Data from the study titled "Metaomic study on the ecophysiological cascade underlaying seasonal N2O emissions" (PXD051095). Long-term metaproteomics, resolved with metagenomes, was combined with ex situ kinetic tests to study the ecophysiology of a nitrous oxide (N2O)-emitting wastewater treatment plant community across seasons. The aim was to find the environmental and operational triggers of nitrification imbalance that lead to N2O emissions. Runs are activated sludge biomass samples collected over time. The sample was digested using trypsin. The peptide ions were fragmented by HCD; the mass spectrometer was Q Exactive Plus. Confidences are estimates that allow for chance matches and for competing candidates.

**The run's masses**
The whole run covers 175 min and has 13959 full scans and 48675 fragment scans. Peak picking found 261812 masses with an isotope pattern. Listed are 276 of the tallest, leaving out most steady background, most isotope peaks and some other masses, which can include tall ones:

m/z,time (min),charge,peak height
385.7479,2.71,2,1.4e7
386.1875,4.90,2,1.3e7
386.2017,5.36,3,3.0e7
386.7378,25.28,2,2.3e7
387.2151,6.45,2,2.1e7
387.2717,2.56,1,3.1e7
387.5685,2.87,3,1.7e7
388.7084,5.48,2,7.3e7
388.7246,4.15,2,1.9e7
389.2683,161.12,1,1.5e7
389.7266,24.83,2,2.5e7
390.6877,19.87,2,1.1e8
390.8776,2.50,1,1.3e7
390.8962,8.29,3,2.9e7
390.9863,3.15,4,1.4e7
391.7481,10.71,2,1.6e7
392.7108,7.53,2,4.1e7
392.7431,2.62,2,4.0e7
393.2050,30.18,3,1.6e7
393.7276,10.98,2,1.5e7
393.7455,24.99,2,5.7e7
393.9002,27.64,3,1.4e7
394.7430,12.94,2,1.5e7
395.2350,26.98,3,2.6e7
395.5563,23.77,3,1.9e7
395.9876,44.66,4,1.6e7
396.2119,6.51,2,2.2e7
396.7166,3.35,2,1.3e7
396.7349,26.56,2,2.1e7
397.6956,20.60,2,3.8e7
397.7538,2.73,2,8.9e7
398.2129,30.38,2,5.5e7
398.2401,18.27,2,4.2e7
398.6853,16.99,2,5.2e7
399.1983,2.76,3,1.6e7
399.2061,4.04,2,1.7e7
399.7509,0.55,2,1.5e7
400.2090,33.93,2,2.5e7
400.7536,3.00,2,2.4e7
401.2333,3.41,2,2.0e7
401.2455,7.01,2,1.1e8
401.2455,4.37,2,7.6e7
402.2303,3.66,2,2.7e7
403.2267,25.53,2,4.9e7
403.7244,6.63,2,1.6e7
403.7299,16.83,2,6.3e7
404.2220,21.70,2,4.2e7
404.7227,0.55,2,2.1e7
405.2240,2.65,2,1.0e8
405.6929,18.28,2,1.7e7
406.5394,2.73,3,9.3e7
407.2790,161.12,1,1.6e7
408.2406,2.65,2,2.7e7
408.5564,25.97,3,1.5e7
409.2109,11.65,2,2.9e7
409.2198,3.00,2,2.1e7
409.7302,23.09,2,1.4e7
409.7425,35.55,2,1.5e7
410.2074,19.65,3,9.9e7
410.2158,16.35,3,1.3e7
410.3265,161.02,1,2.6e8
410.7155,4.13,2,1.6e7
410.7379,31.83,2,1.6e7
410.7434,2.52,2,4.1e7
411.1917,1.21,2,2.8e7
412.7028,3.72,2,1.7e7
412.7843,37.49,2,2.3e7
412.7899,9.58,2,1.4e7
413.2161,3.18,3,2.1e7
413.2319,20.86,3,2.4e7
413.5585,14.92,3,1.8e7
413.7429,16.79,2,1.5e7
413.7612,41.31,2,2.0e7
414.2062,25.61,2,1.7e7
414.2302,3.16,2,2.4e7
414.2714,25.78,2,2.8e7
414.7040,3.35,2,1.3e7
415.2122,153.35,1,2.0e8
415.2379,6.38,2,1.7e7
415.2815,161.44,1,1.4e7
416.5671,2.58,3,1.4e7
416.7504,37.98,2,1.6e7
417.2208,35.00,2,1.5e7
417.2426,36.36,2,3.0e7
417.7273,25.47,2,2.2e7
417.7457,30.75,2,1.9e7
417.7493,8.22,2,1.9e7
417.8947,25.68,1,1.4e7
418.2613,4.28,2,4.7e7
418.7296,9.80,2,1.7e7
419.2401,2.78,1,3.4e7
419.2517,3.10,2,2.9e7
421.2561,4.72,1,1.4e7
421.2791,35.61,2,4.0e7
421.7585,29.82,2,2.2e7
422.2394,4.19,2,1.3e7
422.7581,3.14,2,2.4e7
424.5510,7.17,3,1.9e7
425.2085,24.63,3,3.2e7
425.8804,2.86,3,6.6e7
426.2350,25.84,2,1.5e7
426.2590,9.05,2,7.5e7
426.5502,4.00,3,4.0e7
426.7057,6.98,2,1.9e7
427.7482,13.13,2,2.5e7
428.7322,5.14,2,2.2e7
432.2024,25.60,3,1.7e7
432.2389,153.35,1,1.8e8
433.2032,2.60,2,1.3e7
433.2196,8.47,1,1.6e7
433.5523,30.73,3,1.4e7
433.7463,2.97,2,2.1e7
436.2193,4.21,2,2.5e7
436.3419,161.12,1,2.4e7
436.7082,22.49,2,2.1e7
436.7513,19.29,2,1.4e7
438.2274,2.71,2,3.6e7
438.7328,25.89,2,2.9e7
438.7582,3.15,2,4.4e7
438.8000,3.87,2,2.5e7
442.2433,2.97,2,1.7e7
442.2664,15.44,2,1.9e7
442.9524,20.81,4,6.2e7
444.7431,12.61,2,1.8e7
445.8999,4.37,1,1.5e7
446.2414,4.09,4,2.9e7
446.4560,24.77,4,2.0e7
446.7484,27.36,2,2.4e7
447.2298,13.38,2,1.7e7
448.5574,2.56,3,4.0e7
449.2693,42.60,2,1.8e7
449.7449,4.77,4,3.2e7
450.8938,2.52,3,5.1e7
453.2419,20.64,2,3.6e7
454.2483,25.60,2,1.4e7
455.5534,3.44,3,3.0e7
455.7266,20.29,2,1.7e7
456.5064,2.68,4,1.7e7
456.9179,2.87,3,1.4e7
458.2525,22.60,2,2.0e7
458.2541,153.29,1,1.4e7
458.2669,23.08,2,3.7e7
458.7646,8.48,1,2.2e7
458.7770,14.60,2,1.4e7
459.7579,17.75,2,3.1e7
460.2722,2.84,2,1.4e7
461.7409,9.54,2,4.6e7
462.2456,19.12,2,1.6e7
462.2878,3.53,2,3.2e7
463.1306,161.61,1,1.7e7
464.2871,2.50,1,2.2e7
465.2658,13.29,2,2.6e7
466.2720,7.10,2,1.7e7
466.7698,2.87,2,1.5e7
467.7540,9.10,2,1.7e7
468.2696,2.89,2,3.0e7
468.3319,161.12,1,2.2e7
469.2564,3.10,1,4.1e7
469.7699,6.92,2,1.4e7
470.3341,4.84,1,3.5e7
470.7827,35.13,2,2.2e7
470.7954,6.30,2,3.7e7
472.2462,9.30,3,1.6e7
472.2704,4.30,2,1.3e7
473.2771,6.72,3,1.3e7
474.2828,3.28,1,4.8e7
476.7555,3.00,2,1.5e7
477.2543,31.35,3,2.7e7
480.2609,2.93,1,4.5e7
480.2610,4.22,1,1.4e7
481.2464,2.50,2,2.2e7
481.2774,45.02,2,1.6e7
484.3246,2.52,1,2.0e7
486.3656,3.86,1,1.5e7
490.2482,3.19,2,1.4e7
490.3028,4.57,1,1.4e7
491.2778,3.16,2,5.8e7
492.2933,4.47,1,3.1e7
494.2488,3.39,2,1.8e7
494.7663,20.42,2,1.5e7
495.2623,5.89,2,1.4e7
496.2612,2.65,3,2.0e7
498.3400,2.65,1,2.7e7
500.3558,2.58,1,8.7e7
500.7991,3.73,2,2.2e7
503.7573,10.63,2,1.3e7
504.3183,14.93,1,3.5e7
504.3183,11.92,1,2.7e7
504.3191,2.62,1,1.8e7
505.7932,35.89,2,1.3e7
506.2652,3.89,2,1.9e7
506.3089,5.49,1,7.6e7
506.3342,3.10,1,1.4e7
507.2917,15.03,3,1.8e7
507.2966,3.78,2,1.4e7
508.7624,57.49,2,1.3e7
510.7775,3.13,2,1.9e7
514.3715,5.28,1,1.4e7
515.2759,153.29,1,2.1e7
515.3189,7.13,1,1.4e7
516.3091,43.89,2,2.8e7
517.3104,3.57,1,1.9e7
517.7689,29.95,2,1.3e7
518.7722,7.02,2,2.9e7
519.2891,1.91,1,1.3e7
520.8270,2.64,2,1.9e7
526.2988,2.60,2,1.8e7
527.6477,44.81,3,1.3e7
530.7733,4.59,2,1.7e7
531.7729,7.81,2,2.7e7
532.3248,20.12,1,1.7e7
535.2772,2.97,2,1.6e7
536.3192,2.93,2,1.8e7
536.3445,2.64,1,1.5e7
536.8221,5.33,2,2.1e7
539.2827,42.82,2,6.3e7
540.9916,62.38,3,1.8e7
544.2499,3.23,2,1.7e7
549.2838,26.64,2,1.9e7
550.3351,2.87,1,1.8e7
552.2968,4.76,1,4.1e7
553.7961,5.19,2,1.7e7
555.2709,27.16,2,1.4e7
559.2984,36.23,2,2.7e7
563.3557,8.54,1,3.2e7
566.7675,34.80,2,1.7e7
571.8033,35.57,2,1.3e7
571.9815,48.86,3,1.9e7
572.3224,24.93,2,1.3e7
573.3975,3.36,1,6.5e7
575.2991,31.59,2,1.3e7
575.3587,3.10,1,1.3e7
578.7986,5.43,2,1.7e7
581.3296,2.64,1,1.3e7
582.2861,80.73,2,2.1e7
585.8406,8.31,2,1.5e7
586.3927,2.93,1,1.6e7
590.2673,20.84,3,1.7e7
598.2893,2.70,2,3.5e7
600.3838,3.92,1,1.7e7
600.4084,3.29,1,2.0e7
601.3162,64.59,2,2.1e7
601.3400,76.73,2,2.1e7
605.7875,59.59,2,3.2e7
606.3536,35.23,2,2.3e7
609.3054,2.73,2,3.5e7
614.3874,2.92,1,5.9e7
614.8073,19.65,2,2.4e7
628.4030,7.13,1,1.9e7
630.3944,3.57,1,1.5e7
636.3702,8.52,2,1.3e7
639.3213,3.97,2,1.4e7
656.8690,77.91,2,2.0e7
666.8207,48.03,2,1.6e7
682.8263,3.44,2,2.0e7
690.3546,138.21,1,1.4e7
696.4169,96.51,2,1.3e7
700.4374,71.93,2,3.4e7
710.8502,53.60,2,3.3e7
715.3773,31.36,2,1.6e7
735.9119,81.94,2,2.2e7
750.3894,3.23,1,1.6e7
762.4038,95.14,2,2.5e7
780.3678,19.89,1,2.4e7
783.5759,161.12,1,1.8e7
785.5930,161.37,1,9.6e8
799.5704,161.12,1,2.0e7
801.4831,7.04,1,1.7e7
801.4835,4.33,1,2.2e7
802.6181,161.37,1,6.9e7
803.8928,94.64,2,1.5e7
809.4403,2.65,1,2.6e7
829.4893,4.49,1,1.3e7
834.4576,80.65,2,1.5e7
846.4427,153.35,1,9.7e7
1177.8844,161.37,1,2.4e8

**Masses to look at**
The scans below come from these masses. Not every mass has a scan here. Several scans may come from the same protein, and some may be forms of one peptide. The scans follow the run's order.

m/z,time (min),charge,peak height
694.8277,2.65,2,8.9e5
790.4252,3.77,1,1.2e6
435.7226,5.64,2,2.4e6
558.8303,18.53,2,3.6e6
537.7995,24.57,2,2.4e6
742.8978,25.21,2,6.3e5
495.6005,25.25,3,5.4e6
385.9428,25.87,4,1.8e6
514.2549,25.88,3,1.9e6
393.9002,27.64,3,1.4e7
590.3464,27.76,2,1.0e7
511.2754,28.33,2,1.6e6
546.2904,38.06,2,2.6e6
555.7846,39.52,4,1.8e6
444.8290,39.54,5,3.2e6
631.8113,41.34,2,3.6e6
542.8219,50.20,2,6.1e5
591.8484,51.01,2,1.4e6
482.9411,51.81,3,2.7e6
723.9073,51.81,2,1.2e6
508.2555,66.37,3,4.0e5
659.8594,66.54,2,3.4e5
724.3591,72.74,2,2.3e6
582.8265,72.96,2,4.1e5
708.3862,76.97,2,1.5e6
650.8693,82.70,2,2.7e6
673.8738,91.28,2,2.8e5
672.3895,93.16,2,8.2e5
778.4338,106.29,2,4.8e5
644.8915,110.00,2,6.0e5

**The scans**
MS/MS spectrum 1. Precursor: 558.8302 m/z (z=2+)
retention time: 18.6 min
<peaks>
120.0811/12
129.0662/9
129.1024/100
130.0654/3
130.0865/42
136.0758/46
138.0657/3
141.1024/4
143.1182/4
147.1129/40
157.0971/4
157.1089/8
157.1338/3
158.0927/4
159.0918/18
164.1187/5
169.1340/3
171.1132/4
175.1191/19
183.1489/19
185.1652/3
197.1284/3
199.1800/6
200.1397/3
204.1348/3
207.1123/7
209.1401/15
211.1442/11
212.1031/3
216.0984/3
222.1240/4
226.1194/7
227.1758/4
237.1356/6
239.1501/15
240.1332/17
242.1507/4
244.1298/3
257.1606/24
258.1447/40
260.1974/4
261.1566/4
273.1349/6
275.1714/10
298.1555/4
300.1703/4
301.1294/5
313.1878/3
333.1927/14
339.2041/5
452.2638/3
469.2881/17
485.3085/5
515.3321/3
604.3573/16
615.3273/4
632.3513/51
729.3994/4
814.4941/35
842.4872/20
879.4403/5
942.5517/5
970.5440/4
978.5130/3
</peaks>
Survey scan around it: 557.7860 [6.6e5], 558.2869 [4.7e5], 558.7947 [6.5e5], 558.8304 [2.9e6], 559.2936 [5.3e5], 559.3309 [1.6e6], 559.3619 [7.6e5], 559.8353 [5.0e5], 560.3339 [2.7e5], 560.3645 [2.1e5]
Possible peptides:
- RQLAYPIQK, probability 0.98
Ion assignments:
  129.1024 y1-H2O+
  632.3513 b5+
  136.0758 Imm-Y
  130.0865 y1-NH3+
  258.1447 y2-NH3+
  147.1129 y1+
  814.4941 a7+
  257.1606 y2-H2O+
  842.4872 b7+
  469.2881 b4+
  604.3573 a5+
  275.1714 y2+
  485.3085 y4+
  339.2041 int. PIQ
  942.5517 a8+
  729.3994 b6+
  615.3273 b5-NH3+
  970.5440 b8+
  452.2638 b4-NH3+
  313.1878 int. QLA

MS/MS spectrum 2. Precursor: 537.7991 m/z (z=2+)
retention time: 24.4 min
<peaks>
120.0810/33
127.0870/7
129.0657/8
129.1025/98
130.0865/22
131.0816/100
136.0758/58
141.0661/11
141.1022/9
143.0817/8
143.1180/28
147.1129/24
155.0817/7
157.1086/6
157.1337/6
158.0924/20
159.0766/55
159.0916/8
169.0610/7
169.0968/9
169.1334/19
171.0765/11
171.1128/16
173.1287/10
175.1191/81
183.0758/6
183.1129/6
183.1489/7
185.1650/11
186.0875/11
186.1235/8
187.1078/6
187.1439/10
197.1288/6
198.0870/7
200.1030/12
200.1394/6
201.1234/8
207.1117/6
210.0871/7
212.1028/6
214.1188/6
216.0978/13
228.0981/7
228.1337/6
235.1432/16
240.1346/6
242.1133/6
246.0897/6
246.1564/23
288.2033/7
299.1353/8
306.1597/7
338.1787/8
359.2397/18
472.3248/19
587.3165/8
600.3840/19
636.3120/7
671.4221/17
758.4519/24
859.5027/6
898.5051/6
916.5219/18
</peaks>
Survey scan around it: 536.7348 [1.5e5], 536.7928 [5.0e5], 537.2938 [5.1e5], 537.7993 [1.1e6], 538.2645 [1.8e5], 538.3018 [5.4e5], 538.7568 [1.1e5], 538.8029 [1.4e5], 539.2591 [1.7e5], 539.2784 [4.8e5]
Possible peptides:
- SAGTSAQLLAR, probability 0.75
Ion assignments:
  131.0816 a2+
  175.1191 y1+
  159.0766 b2+
  758.4519 y7+
  246.1564 y2+
  158.0924 y1-NH3+
  472.3248 y4+
  600.3840 y5+
  916.5219 y9+
  359.2397 y3+
  671.4221 y6+
  216.0978 b3+
  200.1030 int. AQ
  141.0661 b2-H2O+
  129.0657 int. AG
  299.1353 b4-H2O+
  198.0870 b3-H2O+
  859.5027 y8+
  157.1086 y1-H2O+
  898.5051 y9-H2O+

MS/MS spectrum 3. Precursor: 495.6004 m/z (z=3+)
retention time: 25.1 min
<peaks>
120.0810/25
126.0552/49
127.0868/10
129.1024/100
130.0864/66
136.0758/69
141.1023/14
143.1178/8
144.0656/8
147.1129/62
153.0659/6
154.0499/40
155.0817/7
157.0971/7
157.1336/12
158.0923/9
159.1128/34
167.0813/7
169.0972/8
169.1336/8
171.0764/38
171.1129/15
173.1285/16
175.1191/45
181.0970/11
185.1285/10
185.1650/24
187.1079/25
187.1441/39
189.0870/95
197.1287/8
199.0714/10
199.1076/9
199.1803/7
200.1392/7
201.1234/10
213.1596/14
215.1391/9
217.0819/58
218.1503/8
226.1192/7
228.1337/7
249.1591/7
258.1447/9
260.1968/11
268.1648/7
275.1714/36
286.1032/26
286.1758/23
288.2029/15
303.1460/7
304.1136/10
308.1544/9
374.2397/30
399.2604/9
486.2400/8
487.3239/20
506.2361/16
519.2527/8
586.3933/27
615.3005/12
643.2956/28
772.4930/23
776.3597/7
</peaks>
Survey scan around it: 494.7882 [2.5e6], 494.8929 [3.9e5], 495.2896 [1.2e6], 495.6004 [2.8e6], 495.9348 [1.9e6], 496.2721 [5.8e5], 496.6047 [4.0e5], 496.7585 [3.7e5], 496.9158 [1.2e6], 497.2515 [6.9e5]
Possible peptides:
- YRGEHPTEIAALK, probability 0.90
Ion assignments:
  129.1024 y1-H2O+
  136.0758 Imm-Y
  130.0864 y1-NH3+
  147.1129 y1+
  643.2956 b5+
  506.2361 b4+
  615.3005 a5+
  260.1968 y2+
  303.1460 b2-NH3+

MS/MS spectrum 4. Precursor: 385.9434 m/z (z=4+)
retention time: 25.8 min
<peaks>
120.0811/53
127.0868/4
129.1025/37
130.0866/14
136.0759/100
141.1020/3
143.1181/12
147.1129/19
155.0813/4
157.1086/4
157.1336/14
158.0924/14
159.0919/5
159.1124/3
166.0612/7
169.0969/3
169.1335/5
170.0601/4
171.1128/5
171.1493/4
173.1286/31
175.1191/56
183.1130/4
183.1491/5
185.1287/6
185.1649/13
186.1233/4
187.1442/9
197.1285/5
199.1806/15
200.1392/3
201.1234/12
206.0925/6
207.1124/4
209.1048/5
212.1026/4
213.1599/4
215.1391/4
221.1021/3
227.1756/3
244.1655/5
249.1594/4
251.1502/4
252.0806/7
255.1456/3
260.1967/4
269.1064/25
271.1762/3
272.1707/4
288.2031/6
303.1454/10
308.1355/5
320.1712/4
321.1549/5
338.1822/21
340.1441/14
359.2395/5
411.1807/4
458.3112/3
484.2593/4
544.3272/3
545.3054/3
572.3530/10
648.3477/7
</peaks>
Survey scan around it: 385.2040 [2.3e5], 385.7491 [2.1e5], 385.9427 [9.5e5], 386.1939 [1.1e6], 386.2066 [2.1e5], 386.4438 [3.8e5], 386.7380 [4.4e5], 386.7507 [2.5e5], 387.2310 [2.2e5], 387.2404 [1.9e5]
Possible peptides:
- MHAAYYRPGGVYR, probability 0.99
Ion assignments:
  136.0759 Imm-Y
  175.1191 y1+
  269.1064 b2+
  338.1822 y2+
  340.1441 b3+
  158.0924 y1-NH3+
  648.3477 y6+
  206.0925 b4++
  321.1549 y2-NH3+
  484.2593 y8++
  157.1086 y1-H2O+
  320.1712 y2-H2O+
  411.1807 b4+
  212.1026 int. PGG

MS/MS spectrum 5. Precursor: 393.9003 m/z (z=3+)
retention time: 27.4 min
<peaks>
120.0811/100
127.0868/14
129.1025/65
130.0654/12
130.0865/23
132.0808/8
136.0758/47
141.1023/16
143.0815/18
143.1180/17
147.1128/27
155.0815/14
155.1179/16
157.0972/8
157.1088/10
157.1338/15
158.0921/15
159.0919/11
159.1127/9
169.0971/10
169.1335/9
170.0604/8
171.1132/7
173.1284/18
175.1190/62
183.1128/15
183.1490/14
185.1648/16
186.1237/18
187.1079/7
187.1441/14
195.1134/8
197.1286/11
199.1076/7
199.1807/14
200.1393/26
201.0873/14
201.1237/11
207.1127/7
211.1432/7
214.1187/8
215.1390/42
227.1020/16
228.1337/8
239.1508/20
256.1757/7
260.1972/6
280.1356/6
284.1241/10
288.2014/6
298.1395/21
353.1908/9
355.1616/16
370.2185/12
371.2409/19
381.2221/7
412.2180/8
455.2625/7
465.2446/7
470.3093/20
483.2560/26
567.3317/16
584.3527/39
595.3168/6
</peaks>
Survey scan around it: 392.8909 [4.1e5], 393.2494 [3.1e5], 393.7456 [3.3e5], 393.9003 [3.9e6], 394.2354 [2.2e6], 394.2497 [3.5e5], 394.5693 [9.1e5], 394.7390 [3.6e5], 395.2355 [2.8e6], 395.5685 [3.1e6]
Possible peptides:
- KGPEALNVRPV, probability 0.99
Ion assignments:
  215.1390 y2+
  584.3527 y5+
  483.2560 b5+
  470.3093 y4+
  371.2409 y3+
  186.1237 b2+
  567.3317 y5-NH3+
  197.1286 y2-H2O+
  169.0971 b2-NH3+
  412.2180 b4+
  455.2625 a5+
  465.2446 b5-H2O+

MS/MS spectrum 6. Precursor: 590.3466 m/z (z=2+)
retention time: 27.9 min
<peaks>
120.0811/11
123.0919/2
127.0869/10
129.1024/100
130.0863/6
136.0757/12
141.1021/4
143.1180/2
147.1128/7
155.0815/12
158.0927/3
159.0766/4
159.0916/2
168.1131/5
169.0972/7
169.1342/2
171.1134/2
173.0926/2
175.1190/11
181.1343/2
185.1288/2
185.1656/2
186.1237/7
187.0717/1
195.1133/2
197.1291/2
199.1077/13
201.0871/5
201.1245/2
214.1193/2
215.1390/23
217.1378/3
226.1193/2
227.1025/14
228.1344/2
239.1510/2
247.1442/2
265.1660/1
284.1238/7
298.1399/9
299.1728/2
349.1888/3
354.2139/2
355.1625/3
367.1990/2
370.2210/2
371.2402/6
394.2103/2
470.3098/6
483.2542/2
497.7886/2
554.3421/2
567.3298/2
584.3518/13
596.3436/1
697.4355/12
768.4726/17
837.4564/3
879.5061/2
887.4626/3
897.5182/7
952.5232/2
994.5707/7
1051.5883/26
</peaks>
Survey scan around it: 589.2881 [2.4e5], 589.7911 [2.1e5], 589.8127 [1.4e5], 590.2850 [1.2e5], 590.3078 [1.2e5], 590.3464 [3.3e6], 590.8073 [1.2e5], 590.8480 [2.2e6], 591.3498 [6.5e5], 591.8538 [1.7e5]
The same neutral mass as scan 5, in a different charge state. The peaks in common include scan 5's b2+, b5+, y2+, y3+, y4+ and y5+.
Possible peptides:
- KGPEALNVRPV, probability 0.99
Ion assignments:
  1051.5883 y10+
  215.1390 y2+
  768.4726 y7+
  584.3518 y5+
  697.4355 y6+
  298.1399 int. PEA
  994.5707 y9+
  284.1238 int. GPE
  186.1237 b2+
  897.5182 y8+
  169.0972 b2-NH3+
  371.2402 y3+
  470.3098 y4+
  168.1131 b2-H2O+
  355.1625 int. GPEA
  354.2139 y3-NH3+
  879.5061 y8-H2O+
  567.3298 y5-NH3+
  497.7886 y9++
  197.1291 y2-H2O+
  483.2542 b5+
  299.1728 int. ALN
  370.2210 int. NVR
  394.2103 b4-H2O+
  265.1660 b3-H2O+
  596.3436 b6+

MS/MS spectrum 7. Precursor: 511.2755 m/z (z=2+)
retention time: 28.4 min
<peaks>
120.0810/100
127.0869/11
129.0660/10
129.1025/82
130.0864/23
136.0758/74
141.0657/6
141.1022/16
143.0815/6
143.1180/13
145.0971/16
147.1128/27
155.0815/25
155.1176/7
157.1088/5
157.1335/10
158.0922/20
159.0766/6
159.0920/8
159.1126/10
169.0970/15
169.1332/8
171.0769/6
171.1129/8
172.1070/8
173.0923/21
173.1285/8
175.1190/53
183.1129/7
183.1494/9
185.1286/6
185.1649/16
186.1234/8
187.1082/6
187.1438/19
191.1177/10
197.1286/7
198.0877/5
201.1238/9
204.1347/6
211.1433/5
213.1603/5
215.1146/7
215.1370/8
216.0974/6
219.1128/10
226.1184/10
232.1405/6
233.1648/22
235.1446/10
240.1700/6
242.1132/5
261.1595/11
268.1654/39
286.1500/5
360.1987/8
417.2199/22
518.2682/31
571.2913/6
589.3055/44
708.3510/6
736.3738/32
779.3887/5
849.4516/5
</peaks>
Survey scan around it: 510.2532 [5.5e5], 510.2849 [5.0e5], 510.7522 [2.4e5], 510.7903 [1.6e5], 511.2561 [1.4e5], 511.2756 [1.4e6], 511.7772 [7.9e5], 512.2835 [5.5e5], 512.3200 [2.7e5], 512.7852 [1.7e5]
Possible peptides:
- ATIFATGGAGR, probability 0.85
- ATLFATGGAGR, probability 0.10
These differ only by I and L, which have the same mass.
Ion assignments, taking the likeliest candidate:
  120.0810 Imm-F
  175.1190 y1+
  589.3055 y7+
  268.1654 b3-H2O+
  736.3738 y8+
  518.2682 y6+
  155.0815 b2-H2O+
  233.1648 int. IF-CO
  417.2199 y5+
  173.0923 b2+
  158.0922 y1-NH3+
  187.1438 int. TI-CO
  145.0971 a2+
  261.1595 int. IF
  191.1177 int. FA-CO
  219.1128 int. FA
  129.0660 int. GA
  360.1987 y4+
  215.1370 int. TI
  197.1286 int. TI-H2O
  215.1146 y2-NH3+
  159.0766 int. TG
  141.0657 int. TG-H2O
  232.1405 y2+
  216.0974 int. TGG
  571.2913 y7-H2O+
  849.4516 y9+
  157.1088 y1-H2O+
  198.0877 int. TGG-H2O
  286.1500 y3-NH3+

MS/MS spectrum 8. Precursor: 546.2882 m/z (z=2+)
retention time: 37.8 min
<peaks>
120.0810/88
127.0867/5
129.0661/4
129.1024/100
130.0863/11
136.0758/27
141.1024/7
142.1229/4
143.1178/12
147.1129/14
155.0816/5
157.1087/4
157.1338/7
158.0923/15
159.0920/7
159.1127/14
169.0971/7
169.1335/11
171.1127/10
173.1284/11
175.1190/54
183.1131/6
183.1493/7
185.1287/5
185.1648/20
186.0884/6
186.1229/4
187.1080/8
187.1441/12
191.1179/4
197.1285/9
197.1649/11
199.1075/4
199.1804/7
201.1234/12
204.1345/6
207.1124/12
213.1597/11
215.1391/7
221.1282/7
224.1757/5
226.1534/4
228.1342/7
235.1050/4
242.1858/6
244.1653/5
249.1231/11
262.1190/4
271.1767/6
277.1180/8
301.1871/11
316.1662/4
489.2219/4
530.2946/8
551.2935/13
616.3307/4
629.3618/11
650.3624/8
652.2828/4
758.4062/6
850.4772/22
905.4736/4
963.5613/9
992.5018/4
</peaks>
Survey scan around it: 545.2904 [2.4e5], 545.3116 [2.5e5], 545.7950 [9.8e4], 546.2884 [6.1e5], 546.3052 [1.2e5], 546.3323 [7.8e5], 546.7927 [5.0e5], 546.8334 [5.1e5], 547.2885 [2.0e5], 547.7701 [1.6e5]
Possible peptides:
- VSFEVTQGPK, probability 0.99
Ion assignments:
  129.1024 y1-H2O+
  120.0810 Imm-F
  159.1127 a2+
  147.1129 y1+
  301.1871 y3+
  130.0863 y1-NH3+
  629.3618 y6+
  187.1080 b2+
  530.2946 y5+
  169.0971 b2-H2O+
  758.4062 y7+
  244.1653 y2+
  905.4736 y8+
  316.1662 b3-H2O+
  992.5018 y9+
  226.1534 y2-H2O+

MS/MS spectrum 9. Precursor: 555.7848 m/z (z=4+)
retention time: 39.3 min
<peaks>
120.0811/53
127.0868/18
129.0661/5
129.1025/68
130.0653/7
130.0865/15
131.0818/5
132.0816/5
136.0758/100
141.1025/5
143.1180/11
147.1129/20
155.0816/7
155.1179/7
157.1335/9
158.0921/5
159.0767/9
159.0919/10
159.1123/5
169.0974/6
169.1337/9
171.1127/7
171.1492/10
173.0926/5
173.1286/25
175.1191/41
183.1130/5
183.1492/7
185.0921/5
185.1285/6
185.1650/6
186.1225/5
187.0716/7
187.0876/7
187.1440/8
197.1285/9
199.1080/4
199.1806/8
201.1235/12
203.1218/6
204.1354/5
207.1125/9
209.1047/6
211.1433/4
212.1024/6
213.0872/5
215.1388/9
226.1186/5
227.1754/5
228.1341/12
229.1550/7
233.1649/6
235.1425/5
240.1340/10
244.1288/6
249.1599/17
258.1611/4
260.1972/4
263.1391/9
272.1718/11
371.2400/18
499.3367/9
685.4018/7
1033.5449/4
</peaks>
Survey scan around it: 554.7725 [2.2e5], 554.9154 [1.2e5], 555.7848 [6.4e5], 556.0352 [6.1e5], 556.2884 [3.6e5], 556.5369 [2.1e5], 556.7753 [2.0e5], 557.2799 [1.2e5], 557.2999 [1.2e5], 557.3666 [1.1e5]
Possible peptides:
- IYQRPFGGHMSNFGEKPVR, probability 0.90
Ion assignments:
  136.0758 Imm-Y
  120.0811 Imm-F
  175.1191 y1+
  371.2400 y3+
  249.1599 a2+
  499.3367 y4+
  685.4018 y6+
  158.0921 y1-NH3+
  186.1225 y3++
  1033.5449 y9+

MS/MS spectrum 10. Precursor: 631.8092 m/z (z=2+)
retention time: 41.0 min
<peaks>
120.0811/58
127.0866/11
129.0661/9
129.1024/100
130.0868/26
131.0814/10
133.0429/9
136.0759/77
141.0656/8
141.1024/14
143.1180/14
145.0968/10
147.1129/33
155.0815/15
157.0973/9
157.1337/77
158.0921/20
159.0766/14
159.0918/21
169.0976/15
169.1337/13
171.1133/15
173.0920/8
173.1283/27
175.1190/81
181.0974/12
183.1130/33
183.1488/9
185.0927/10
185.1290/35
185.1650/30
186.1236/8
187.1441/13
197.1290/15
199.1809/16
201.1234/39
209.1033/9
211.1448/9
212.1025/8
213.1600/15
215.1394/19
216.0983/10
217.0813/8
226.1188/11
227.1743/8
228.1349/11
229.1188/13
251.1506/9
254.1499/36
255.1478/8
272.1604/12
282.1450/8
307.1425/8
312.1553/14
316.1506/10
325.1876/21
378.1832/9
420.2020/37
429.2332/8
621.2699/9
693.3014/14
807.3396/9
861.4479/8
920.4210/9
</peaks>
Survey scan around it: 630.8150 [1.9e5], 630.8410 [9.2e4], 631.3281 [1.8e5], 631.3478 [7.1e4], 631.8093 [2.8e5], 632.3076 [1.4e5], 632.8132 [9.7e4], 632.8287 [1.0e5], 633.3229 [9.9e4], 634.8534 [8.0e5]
Possible peptides:
- AISALNGTDMGGR, probability 0.99
Ion assignments:
  175.1190 y1+
  157.1337 a2+
  420.2020 y4+
  254.1499 b3-H2O+
  185.1290 b2+
  325.1876 b4-H2O+
  158.0921 y1-NH3+
  693.3014 y7+
  272.1604 b3+
  807.3396 y8+
  920.4210 y9+

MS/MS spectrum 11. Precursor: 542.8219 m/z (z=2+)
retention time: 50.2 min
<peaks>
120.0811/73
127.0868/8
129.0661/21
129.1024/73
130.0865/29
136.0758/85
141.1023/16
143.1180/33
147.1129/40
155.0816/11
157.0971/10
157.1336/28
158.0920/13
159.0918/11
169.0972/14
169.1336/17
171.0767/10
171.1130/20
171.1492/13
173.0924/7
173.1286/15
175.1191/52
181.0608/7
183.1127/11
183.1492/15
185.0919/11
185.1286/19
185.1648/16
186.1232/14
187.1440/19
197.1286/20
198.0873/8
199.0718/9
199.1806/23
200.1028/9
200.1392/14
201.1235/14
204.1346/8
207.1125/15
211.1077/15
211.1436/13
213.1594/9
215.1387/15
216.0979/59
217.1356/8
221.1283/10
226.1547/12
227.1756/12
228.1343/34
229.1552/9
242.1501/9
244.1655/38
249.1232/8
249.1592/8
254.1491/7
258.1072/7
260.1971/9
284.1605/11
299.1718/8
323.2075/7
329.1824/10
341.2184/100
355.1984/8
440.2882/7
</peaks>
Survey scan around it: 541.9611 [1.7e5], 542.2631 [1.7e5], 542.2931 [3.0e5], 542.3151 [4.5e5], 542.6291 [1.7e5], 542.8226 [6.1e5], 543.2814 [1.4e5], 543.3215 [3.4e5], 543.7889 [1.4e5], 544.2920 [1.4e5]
Possible peptides:
- TNLAMLVPPK picked at isotope +1, probability 0.90
Ion assignments:
  341.2184 y3+
  129.1024 y1-H2O+
  216.0979 b2+
  147.1129 y1+
  244.1655 y2+
  130.0865 y1-NH3+
  226.1547 y2-H2O+
  329.1824 b3+
  199.0718 b2-NH3+
  299.1718 int. NLA
  198.0873 b2-H2O+
  323.2075 y3-H2O+
  440.2882 y4+

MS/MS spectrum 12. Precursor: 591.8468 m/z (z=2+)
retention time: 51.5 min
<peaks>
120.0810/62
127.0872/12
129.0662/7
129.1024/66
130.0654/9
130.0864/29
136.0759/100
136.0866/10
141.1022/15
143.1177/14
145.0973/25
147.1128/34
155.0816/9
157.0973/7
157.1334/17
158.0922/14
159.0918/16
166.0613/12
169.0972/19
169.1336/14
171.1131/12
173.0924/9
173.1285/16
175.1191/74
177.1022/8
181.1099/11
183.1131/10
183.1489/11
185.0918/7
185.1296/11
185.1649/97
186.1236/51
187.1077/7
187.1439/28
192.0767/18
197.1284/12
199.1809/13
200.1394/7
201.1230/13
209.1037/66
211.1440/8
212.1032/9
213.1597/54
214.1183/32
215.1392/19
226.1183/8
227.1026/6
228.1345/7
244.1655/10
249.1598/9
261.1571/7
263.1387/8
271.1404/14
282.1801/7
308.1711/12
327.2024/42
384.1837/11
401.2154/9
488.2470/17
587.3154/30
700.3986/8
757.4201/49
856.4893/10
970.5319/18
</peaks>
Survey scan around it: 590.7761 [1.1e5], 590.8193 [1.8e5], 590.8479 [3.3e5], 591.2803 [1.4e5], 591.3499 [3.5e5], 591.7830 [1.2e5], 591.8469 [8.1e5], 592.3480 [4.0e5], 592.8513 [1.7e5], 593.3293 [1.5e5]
Possible peptides:
- LVNVGIVSPER, probability 0.99
Ion assignments:
  185.1649 a2+
  175.1191 y1+
  213.1597 b2+
  757.4201 y7+
  327.2024 b3+
  587.3154 y5+
  970.5319 y9+
  488.2470 y4+
  158.0922 y1-NH3+
  271.1404 int. NVG
  384.1837 y3-NH3+
  856.4893 y8+
  401.2154 y3+
  700.3986 y6+

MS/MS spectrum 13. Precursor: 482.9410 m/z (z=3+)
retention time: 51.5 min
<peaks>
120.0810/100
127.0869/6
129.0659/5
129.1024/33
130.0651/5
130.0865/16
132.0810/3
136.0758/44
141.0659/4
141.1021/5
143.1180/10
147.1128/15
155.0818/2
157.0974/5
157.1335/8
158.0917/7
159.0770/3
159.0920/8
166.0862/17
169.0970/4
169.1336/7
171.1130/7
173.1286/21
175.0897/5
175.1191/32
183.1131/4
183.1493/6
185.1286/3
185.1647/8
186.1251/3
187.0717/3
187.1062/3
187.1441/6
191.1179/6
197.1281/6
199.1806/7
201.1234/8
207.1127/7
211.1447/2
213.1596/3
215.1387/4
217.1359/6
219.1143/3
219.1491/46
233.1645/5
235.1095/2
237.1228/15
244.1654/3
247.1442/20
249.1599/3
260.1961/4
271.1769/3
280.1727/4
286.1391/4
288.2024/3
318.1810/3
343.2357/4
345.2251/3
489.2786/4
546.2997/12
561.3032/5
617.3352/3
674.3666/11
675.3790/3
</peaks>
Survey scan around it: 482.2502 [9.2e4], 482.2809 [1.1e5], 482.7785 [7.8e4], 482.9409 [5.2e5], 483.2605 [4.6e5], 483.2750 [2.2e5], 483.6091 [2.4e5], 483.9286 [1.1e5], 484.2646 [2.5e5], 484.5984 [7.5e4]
Possible peptides:
- KFDAVIVGAGGSGLR, probability 0.99
Ion assignments:
  120.0810 Imm-F
  175.1191 y1+
  546.2997 y6+
  158.0917 y1-NH3+
  561.3032 b5+
  489.2786 y5+
  286.1391 int. DAV
  617.3352 y7+
  271.1769 y2-NH3+
  288.2024 y2+
  345.2251 y3+

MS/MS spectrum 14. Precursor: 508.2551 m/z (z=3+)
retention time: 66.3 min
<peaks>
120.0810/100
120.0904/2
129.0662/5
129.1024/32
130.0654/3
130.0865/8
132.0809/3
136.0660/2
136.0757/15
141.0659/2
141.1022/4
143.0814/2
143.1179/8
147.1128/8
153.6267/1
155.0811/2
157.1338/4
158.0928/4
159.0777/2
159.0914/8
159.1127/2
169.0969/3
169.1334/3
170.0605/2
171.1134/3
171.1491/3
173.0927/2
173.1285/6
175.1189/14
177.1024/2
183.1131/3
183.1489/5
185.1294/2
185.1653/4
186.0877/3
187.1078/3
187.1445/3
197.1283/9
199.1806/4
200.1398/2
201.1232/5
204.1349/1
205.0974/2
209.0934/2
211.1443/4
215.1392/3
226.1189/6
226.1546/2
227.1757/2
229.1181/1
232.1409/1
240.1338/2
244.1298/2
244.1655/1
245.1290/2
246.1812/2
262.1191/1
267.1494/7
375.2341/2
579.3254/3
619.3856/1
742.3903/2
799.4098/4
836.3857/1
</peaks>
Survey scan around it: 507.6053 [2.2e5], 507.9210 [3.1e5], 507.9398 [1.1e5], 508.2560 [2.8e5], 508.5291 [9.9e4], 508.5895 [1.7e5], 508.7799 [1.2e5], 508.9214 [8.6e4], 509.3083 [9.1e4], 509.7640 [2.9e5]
Possible peptides:
- FFNADKGYGFISR picked at isotope +1, probability 0.65
Ion assignments:
  120.0810 Imm-F
  136.0757 Imm-Y
  175.1189 y1+
  267.1494 a2+
  173.1285 int. IS-CO
  201.1232 int. IS
  158.0928 y1-NH3+
  799.4098 y7+
  579.3254 y5+
  186.0877 int. NA
  183.1131 int. IS-H2O
  205.0974 int. GF
  177.1024 int. GF-CO
  244.1298 int. DK
  742.3903 y6+
  375.2341 y3+
  262.1191 int. FN

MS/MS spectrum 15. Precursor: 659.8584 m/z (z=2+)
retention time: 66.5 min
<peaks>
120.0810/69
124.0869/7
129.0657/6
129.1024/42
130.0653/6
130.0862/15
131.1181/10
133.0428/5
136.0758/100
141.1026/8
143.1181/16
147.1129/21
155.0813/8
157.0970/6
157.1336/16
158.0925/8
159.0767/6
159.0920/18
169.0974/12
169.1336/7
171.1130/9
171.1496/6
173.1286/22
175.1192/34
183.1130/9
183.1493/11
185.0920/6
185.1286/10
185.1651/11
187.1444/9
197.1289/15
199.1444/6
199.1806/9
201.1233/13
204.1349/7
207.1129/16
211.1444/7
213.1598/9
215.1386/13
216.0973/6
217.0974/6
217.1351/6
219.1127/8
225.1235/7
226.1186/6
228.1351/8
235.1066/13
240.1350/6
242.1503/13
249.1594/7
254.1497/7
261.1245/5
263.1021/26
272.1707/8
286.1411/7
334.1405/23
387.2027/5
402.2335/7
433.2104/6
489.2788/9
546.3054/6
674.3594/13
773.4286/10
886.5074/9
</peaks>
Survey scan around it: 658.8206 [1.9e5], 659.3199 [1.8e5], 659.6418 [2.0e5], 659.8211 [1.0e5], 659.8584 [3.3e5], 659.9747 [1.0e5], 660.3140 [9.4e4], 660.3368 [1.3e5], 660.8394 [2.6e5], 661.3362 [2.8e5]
Compared with scan 13, this peptide measures about 128.10 Da lighter. Shared peaks include scan 13's y1+, y5+ and y6+. Shifted by that mass: scan 13's b5+ to 433.2104 (b4+ here).
Possible peptides:
- FDAVIVGAGGSGLR, probability 0.99
Ion assignments:
  120.0810 Imm-F
  175.1192 y1+
  263.1021 b2+
  334.1405 b3+
  235.1066 a2+
  674.3594 y8+
  773.4286 b8+
  886.5074 y10+
  489.2788 y5+
  158.0925 y1-NH3+
  228.1351 int. VGA
  286.1411 int. DAV
  433.2104 b4+
  546.3054 y6+

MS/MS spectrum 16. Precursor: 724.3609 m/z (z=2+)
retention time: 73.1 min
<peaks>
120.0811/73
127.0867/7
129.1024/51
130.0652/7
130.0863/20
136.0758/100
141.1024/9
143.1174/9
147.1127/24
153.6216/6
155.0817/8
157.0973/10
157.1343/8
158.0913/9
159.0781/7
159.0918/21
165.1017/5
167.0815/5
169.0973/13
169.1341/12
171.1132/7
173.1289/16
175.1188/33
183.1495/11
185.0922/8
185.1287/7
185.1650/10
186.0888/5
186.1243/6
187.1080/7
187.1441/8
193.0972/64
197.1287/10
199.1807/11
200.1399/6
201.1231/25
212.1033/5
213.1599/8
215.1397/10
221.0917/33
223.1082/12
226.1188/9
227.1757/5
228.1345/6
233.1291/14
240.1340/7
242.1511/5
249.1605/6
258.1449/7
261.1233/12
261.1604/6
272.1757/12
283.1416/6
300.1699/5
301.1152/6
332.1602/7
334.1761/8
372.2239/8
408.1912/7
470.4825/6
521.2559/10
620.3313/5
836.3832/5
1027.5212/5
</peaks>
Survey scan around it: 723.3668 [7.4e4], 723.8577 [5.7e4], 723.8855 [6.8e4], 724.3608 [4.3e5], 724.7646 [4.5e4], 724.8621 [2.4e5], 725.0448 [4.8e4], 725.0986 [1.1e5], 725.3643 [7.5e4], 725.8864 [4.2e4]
Possible peptides:
- GYLSPYFVSSAEK, probability 0.99
Ion assignments:
  136.0758 Imm-Y
  120.0811 Imm-F
  193.0972 a2+
  129.1024 y1-H2O+
  221.0917 b2+
  147.1127 y1+
  130.0863 y1-NH3+
  521.2559 y5+
  334.1761 b3+
  408.1912 int. PYF
  258.1449 y2-H2O+
  620.3313 y6+

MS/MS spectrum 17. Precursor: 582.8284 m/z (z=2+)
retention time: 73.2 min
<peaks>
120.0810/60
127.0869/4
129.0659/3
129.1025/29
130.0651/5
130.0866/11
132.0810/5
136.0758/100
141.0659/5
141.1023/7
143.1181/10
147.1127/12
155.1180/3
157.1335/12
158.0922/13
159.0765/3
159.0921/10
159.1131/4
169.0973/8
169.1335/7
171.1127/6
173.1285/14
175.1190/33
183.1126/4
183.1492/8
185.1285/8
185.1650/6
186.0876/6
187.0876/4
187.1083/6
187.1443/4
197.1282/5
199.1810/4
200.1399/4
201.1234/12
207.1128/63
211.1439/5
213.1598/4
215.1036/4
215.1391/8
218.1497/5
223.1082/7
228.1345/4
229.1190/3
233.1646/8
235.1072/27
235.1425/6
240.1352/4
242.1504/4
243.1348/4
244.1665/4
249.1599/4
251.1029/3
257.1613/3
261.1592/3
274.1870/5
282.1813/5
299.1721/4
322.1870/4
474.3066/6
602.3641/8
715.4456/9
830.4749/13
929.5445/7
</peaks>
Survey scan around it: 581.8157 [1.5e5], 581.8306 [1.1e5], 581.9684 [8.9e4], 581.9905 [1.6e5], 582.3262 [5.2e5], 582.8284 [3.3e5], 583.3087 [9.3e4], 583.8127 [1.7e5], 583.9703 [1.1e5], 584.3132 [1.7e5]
Possible peptides:
- AYVDIQSIVR picked at isotope +1, probability 0.99
Ion assignments:
  136.0758 Imm-Y
  207.1128 a2+
  175.1190 y1+
  235.1072 b2+
  173.1285 int. SI-CO
  158.0922 y1-NH3+
  830.4749 y7+
  201.1234 int. SI
  715.4456 y6+
  602.3641 y5+
  929.5445 y8+
  474.3066 y4+
  185.1650 int. IV-CO
  187.1083 int. VD-CO
  274.1870 y2+
  183.1126 int. SI-H2O
  215.1036 int. VD
  242.1504 int. IQ
  213.1598 int. IV
  229.1190 int. DI
  257.1613 y2-NH3+

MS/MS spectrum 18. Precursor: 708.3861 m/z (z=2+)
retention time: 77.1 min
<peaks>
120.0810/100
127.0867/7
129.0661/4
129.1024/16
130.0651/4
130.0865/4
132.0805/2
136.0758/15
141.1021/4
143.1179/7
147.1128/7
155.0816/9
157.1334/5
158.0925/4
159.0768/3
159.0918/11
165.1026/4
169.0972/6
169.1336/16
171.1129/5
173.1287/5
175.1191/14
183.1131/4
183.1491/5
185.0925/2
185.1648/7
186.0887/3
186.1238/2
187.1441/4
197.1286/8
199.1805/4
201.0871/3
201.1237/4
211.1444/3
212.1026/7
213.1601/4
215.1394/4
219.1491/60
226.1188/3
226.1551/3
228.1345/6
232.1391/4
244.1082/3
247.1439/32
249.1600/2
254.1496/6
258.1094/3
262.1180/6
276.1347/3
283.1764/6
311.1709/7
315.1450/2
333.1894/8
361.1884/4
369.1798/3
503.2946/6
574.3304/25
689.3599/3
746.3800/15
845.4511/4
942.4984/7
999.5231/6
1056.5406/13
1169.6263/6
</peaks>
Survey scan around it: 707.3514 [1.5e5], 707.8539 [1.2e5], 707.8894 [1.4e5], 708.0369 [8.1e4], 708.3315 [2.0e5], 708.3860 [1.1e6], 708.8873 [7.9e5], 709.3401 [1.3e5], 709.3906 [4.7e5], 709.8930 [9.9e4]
Possible peptides:
- FVIGGPVGDAGLTGR, probability 0.99
Ion assignments:
  120.0810 Imm-F
  219.1491 a2+
  247.1439 b2+
  574.3304 y6+
  169.1336 int. PV-CO
  746.3800 y8+
  175.1191 y1+
  1056.5406 y12+
  155.0816 int. GP
  333.1894 y3+
  197.1286 int. PV
  212.1026 int. GGP
  311.1709 int. GGPV
  942.4984 y10+
  185.1648 int. VI-CO
  143.1179 int. IG-CO
  127.0867 int. GP-CO
  228.1345 int. IGG
  1169.6263 y13+
  999.5231 y11+
  503.2946 y5+
  254.1496 int. GPV
  171.1129 int. IG
  215.1394 int. LT
  158.0925 y1-NH3+
  213.1601 int. VI
  232.1391 y2+
  845.4511 y9+
  187.1441 int. LT-CO
  129.0661 int. AG
  689.3599 y7+
  369.1798 int. PVGD
  159.0768 int. TG

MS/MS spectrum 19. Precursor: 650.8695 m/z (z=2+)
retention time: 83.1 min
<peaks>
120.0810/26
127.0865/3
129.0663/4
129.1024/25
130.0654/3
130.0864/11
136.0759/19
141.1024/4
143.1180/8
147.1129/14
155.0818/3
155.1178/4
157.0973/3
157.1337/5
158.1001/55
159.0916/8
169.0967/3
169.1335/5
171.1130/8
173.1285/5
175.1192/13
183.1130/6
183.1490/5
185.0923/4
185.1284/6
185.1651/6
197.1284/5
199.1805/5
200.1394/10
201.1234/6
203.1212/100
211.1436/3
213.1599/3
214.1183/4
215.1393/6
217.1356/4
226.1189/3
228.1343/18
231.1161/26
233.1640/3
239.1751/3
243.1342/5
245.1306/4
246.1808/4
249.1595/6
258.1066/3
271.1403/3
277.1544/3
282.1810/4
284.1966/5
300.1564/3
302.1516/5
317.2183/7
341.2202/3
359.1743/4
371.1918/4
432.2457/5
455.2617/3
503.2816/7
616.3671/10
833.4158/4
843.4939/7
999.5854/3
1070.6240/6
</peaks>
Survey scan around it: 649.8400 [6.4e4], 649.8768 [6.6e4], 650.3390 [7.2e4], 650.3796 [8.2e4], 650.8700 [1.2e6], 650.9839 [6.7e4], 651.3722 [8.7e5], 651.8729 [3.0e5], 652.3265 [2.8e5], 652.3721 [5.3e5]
Possible peptides:
- MVAGVNILADAVK, probability 0.99
Ion assignments:
  203.1212 a2+
  231.1161 b2+
  129.1024 y1-H2O+
  228.1343 int. VAG
  147.1129 y1+
  130.0864 y1-NH3+
  616.3671 y6+
  843.4939 y8+
  317.2183 y3+
  503.2816 y5+
  1070.6240 y11+
  432.2457 y4+
  302.1516 b3+
  371.1918 int. LADA
  246.1808 y2+
  359.1743 b4+
  341.2202 int. NIL
  300.1564 int. LAD
  999.5854 y10+
  271.1403 int. GVN
  258.1066 int. ADA

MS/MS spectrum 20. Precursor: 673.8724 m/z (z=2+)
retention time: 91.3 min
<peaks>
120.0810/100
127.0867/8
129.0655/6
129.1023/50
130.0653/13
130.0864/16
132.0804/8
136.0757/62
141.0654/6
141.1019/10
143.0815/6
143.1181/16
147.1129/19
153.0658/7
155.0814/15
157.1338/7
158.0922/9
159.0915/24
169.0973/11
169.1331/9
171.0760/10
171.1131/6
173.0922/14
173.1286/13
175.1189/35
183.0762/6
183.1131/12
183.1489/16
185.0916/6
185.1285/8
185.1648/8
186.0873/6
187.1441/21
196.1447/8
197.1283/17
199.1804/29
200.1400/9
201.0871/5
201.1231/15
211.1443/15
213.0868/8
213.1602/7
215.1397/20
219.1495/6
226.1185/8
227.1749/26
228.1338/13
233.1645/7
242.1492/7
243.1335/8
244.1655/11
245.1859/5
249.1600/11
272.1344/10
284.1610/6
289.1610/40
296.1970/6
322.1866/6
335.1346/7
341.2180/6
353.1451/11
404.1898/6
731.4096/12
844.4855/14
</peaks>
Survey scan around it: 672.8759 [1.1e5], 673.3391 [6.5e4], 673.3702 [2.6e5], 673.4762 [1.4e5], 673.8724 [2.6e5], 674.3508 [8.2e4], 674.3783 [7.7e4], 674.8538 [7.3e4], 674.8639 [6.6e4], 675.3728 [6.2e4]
Possible peptides:
- EASTLLTLIDNR picked at isotope +1, probability 0.99
Ion assignments:
  289.1610 y2+
  175.1189 y1+
  844.4855 y7+
  173.0922 a2+
  731.4096 y6+
  272.1344 y2-NH3+
  158.0922 y1-NH3+
  183.0762 b2-H2O+
  404.1898 y3+
  201.0871 b2+

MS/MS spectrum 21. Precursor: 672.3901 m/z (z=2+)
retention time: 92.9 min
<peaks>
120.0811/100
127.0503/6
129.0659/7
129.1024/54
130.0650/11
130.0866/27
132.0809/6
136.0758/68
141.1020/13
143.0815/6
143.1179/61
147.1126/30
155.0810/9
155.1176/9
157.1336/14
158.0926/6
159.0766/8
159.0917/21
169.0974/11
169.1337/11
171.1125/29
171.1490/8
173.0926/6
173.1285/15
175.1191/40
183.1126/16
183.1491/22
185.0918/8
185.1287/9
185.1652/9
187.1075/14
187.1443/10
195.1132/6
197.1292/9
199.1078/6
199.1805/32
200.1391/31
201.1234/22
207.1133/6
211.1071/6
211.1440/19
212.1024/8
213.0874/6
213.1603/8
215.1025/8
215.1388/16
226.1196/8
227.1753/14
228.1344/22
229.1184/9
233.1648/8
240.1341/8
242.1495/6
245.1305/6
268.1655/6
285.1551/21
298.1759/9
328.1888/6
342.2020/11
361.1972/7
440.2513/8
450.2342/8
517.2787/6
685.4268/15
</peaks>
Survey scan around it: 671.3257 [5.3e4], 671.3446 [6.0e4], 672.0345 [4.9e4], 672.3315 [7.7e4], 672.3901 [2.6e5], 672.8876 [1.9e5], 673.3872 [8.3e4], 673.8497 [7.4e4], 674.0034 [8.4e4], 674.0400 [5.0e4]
Possible peptides:
- GLNLNFPLSAAVK, probability 0.40
Ion assignments:
  120.0811 Imm-F
  143.1179 a2+
  129.1024 y1-H2O+
  147.1126 y1+
  171.1125 b2+
  130.0866 y1-NH3+
  285.1551 b3+
  685.4268 y7+
  298.1759 int. PLS
  440.2513 int. PLSAA
  242.1495 int. AAV

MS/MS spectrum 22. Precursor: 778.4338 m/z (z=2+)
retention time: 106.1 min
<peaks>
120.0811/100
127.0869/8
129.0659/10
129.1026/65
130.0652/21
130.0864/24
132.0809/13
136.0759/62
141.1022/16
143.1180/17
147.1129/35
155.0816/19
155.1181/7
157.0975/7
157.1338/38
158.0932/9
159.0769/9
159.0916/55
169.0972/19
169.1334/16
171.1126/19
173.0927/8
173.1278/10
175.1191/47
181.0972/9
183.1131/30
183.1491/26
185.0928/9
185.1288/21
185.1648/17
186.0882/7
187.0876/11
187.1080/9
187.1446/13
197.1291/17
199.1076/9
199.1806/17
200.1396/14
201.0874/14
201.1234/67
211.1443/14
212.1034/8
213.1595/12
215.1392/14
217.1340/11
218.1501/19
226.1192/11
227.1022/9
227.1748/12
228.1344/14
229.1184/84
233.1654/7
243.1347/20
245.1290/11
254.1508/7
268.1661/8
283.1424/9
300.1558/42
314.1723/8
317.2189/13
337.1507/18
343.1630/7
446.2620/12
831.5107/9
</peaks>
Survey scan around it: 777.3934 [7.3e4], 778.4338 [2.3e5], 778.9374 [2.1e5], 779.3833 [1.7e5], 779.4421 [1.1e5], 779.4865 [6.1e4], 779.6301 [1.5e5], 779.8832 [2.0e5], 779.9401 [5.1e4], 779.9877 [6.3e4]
Possible peptides:
- VEALELDNLIEVAK, probability 0.85
Ion assignments:
  229.1184 b2+
  201.1234 a2+
  129.1026 y1-H2O+
  300.1558 b3+
  147.1129 y1+
  130.0864 y1-NH3+
  218.1501 y2+
  200.1396 y2-H2O+
  317.2189 y3+
  446.2620 y4+
  314.1723 int. EAL
  343.1630 int. LDN

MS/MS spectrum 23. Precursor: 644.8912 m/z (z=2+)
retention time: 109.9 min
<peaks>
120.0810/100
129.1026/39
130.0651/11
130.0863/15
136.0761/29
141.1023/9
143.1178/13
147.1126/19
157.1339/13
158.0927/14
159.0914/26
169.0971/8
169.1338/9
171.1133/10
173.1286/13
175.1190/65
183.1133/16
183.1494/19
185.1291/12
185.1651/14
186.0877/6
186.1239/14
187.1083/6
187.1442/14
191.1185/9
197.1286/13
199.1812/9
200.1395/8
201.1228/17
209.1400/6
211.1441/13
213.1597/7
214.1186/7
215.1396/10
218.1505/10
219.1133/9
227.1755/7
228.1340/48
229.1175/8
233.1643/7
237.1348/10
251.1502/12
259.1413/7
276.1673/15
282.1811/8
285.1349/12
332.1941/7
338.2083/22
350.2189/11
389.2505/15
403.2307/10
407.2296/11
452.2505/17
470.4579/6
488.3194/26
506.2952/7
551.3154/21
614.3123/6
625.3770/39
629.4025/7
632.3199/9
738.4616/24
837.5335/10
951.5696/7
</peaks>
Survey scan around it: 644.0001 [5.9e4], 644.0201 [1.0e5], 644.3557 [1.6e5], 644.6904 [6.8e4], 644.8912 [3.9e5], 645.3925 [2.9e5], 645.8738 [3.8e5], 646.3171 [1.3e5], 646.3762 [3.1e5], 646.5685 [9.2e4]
Possible peptides:
- (pyro)-QLLNVLHVITR, probability 0.99
Ion assignments:
  175.1190 y1+
  625.3770 y5+
  488.3194 y4+
  738.4616 y6+
  338.2083 b3+
  551.3154 b5+
  452.2505 b4+
  276.1673 y2+
  389.2505 y3+
  158.0927 y1-NH3+
  197.1286 a2+
  350.2189 int. VLH
  837.5335 y7+
  951.5696 y8+
  259.1413 y2-NH3+

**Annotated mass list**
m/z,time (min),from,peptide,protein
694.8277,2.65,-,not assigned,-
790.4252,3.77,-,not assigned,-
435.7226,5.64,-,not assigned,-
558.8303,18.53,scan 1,RQLAYPIQK,rpsF
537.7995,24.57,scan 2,SAGTSAQLLAR (uncertain),-
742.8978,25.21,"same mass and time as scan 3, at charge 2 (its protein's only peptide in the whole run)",YRGEHPTEIAALK,Carboxysome Shell Carbonic Anhydrase (A0A1I4NJY2) (rests on one peptide)
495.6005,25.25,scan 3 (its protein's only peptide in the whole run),YRGEHPTEIAALK,Carboxysome Shell Carbonic Anhydrase (A0A1I4NJY2) (rests on one peptide)
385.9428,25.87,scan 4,MHAAYYRPGGVYR,nuoD
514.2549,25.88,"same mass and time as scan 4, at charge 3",MHAAYYRPGGVYR,nuoD
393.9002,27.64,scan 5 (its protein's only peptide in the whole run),KGPEALNVRPV,cspC (rests on one peptide)
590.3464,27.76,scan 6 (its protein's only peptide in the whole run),KGPEALNVRPV,cspC (rests on one peptide)
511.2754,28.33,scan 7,ATIFATGGAGR,a variant or close relative of Succinate dehydrogenase flavoprotein subunit (A0A5S4F8V9)
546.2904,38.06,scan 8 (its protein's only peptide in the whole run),VSFEVTQGPK,Cold shock-like protein CspA (A0A0F7KJ89) (rests on one peptide)
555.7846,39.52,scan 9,IYQRPFGGHMSNFGEKPVR,Succinate dehydrogenase flavoprotein subunit (A0A5S4F8V9)
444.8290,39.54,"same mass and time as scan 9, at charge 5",IYQRPFGGHMSNFGEKPVR,Succinate dehydrogenase flavoprotein subunit (A0A5S4F8V9)
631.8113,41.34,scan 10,AISALNGTDMGGR,Putative RNA-binding protein RbpA (D8PIC8)
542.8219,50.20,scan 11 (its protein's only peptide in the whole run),TNLAMLVPPK picked at isotope +1,Phosphoenolpyruvate carboxykinase [GTP] (A0A080LYK5) (rests on one peptide)
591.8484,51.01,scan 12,LVNVGIVSPER,nuoD
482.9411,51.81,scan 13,KFDAVIVGAGGSGLR,Succinate dehydrogenase flavoprotein subunit (A0A5S4F8V9)
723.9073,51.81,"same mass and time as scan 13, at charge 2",KFDAVIVGAGGSGLR,Succinate dehydrogenase flavoprotein subunit (A0A5S4F8V9)
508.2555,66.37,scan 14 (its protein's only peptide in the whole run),FFNADKGYGFISR picked at isotope +1 (uncertain),"cspC, if the peptide is right (rests on one peptide)"
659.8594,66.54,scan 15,FDAVIVGAGGSGLR,Succinate dehydrogenase flavoprotein subunit (A0A5S4F8V9)
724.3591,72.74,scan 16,GYLSPYFVSSAEK,groEL
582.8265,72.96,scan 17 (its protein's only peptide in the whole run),AYVDIQSIVR picked at isotope +1,metK (rests on one peptide)
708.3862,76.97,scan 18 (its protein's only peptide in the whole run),FVIGGPVGDAGLTGR,metK (rests on one peptide)
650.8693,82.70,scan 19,MVAGVNILADAVK,groEL
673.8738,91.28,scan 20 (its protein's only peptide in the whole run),EASTLLTLIDNR picked at isotope +1,Peptidoglycan-binding protein (A0ABX1TXY1) (rests on one peptide)
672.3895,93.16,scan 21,GLNLNFPLSAAVK (only a guess),-
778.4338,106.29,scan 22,VEALELDNLIEVAK,Succinate dehydrogenase flavoprotein subunit (A0A5S4F8V9)
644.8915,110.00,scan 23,(pyro)-QLLNVLHVITR,"Alpha-1,4 glucan phosphorylase (A0A080LVW7)"

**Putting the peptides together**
- Scans 4 and 12: 2 peptides of NADH-quinone oxidoreductase subunit D (nuoD, A0A5S4EK35, Candidatus Accumulibacter). These scans cover residues 149-161 and 224-234 of its 417 residues.
- Scans 7, 9, 13, 15 and 22: 5 peptides of Succinate dehydrogenase flavoprotein subunit (ACCUM_3366, A0A5S4F8V9, Candidatus Accumulibacter) or of its close relatives.
- Scans 16 and 19: 2 peptides of Chaperonin GroEL (groEL, A0A285C1H2, Nitrosomonas ureae). These scans cover residues 16-28 and 198-210 of its 549 residues.
- Scans 17 and 18: 2 peptides of S-adenosylmethionine synthase (metK, R4Z240, Candidatus Neomicrothrix). These scans cover residues 61-70 and 244-258 of its 398 residues.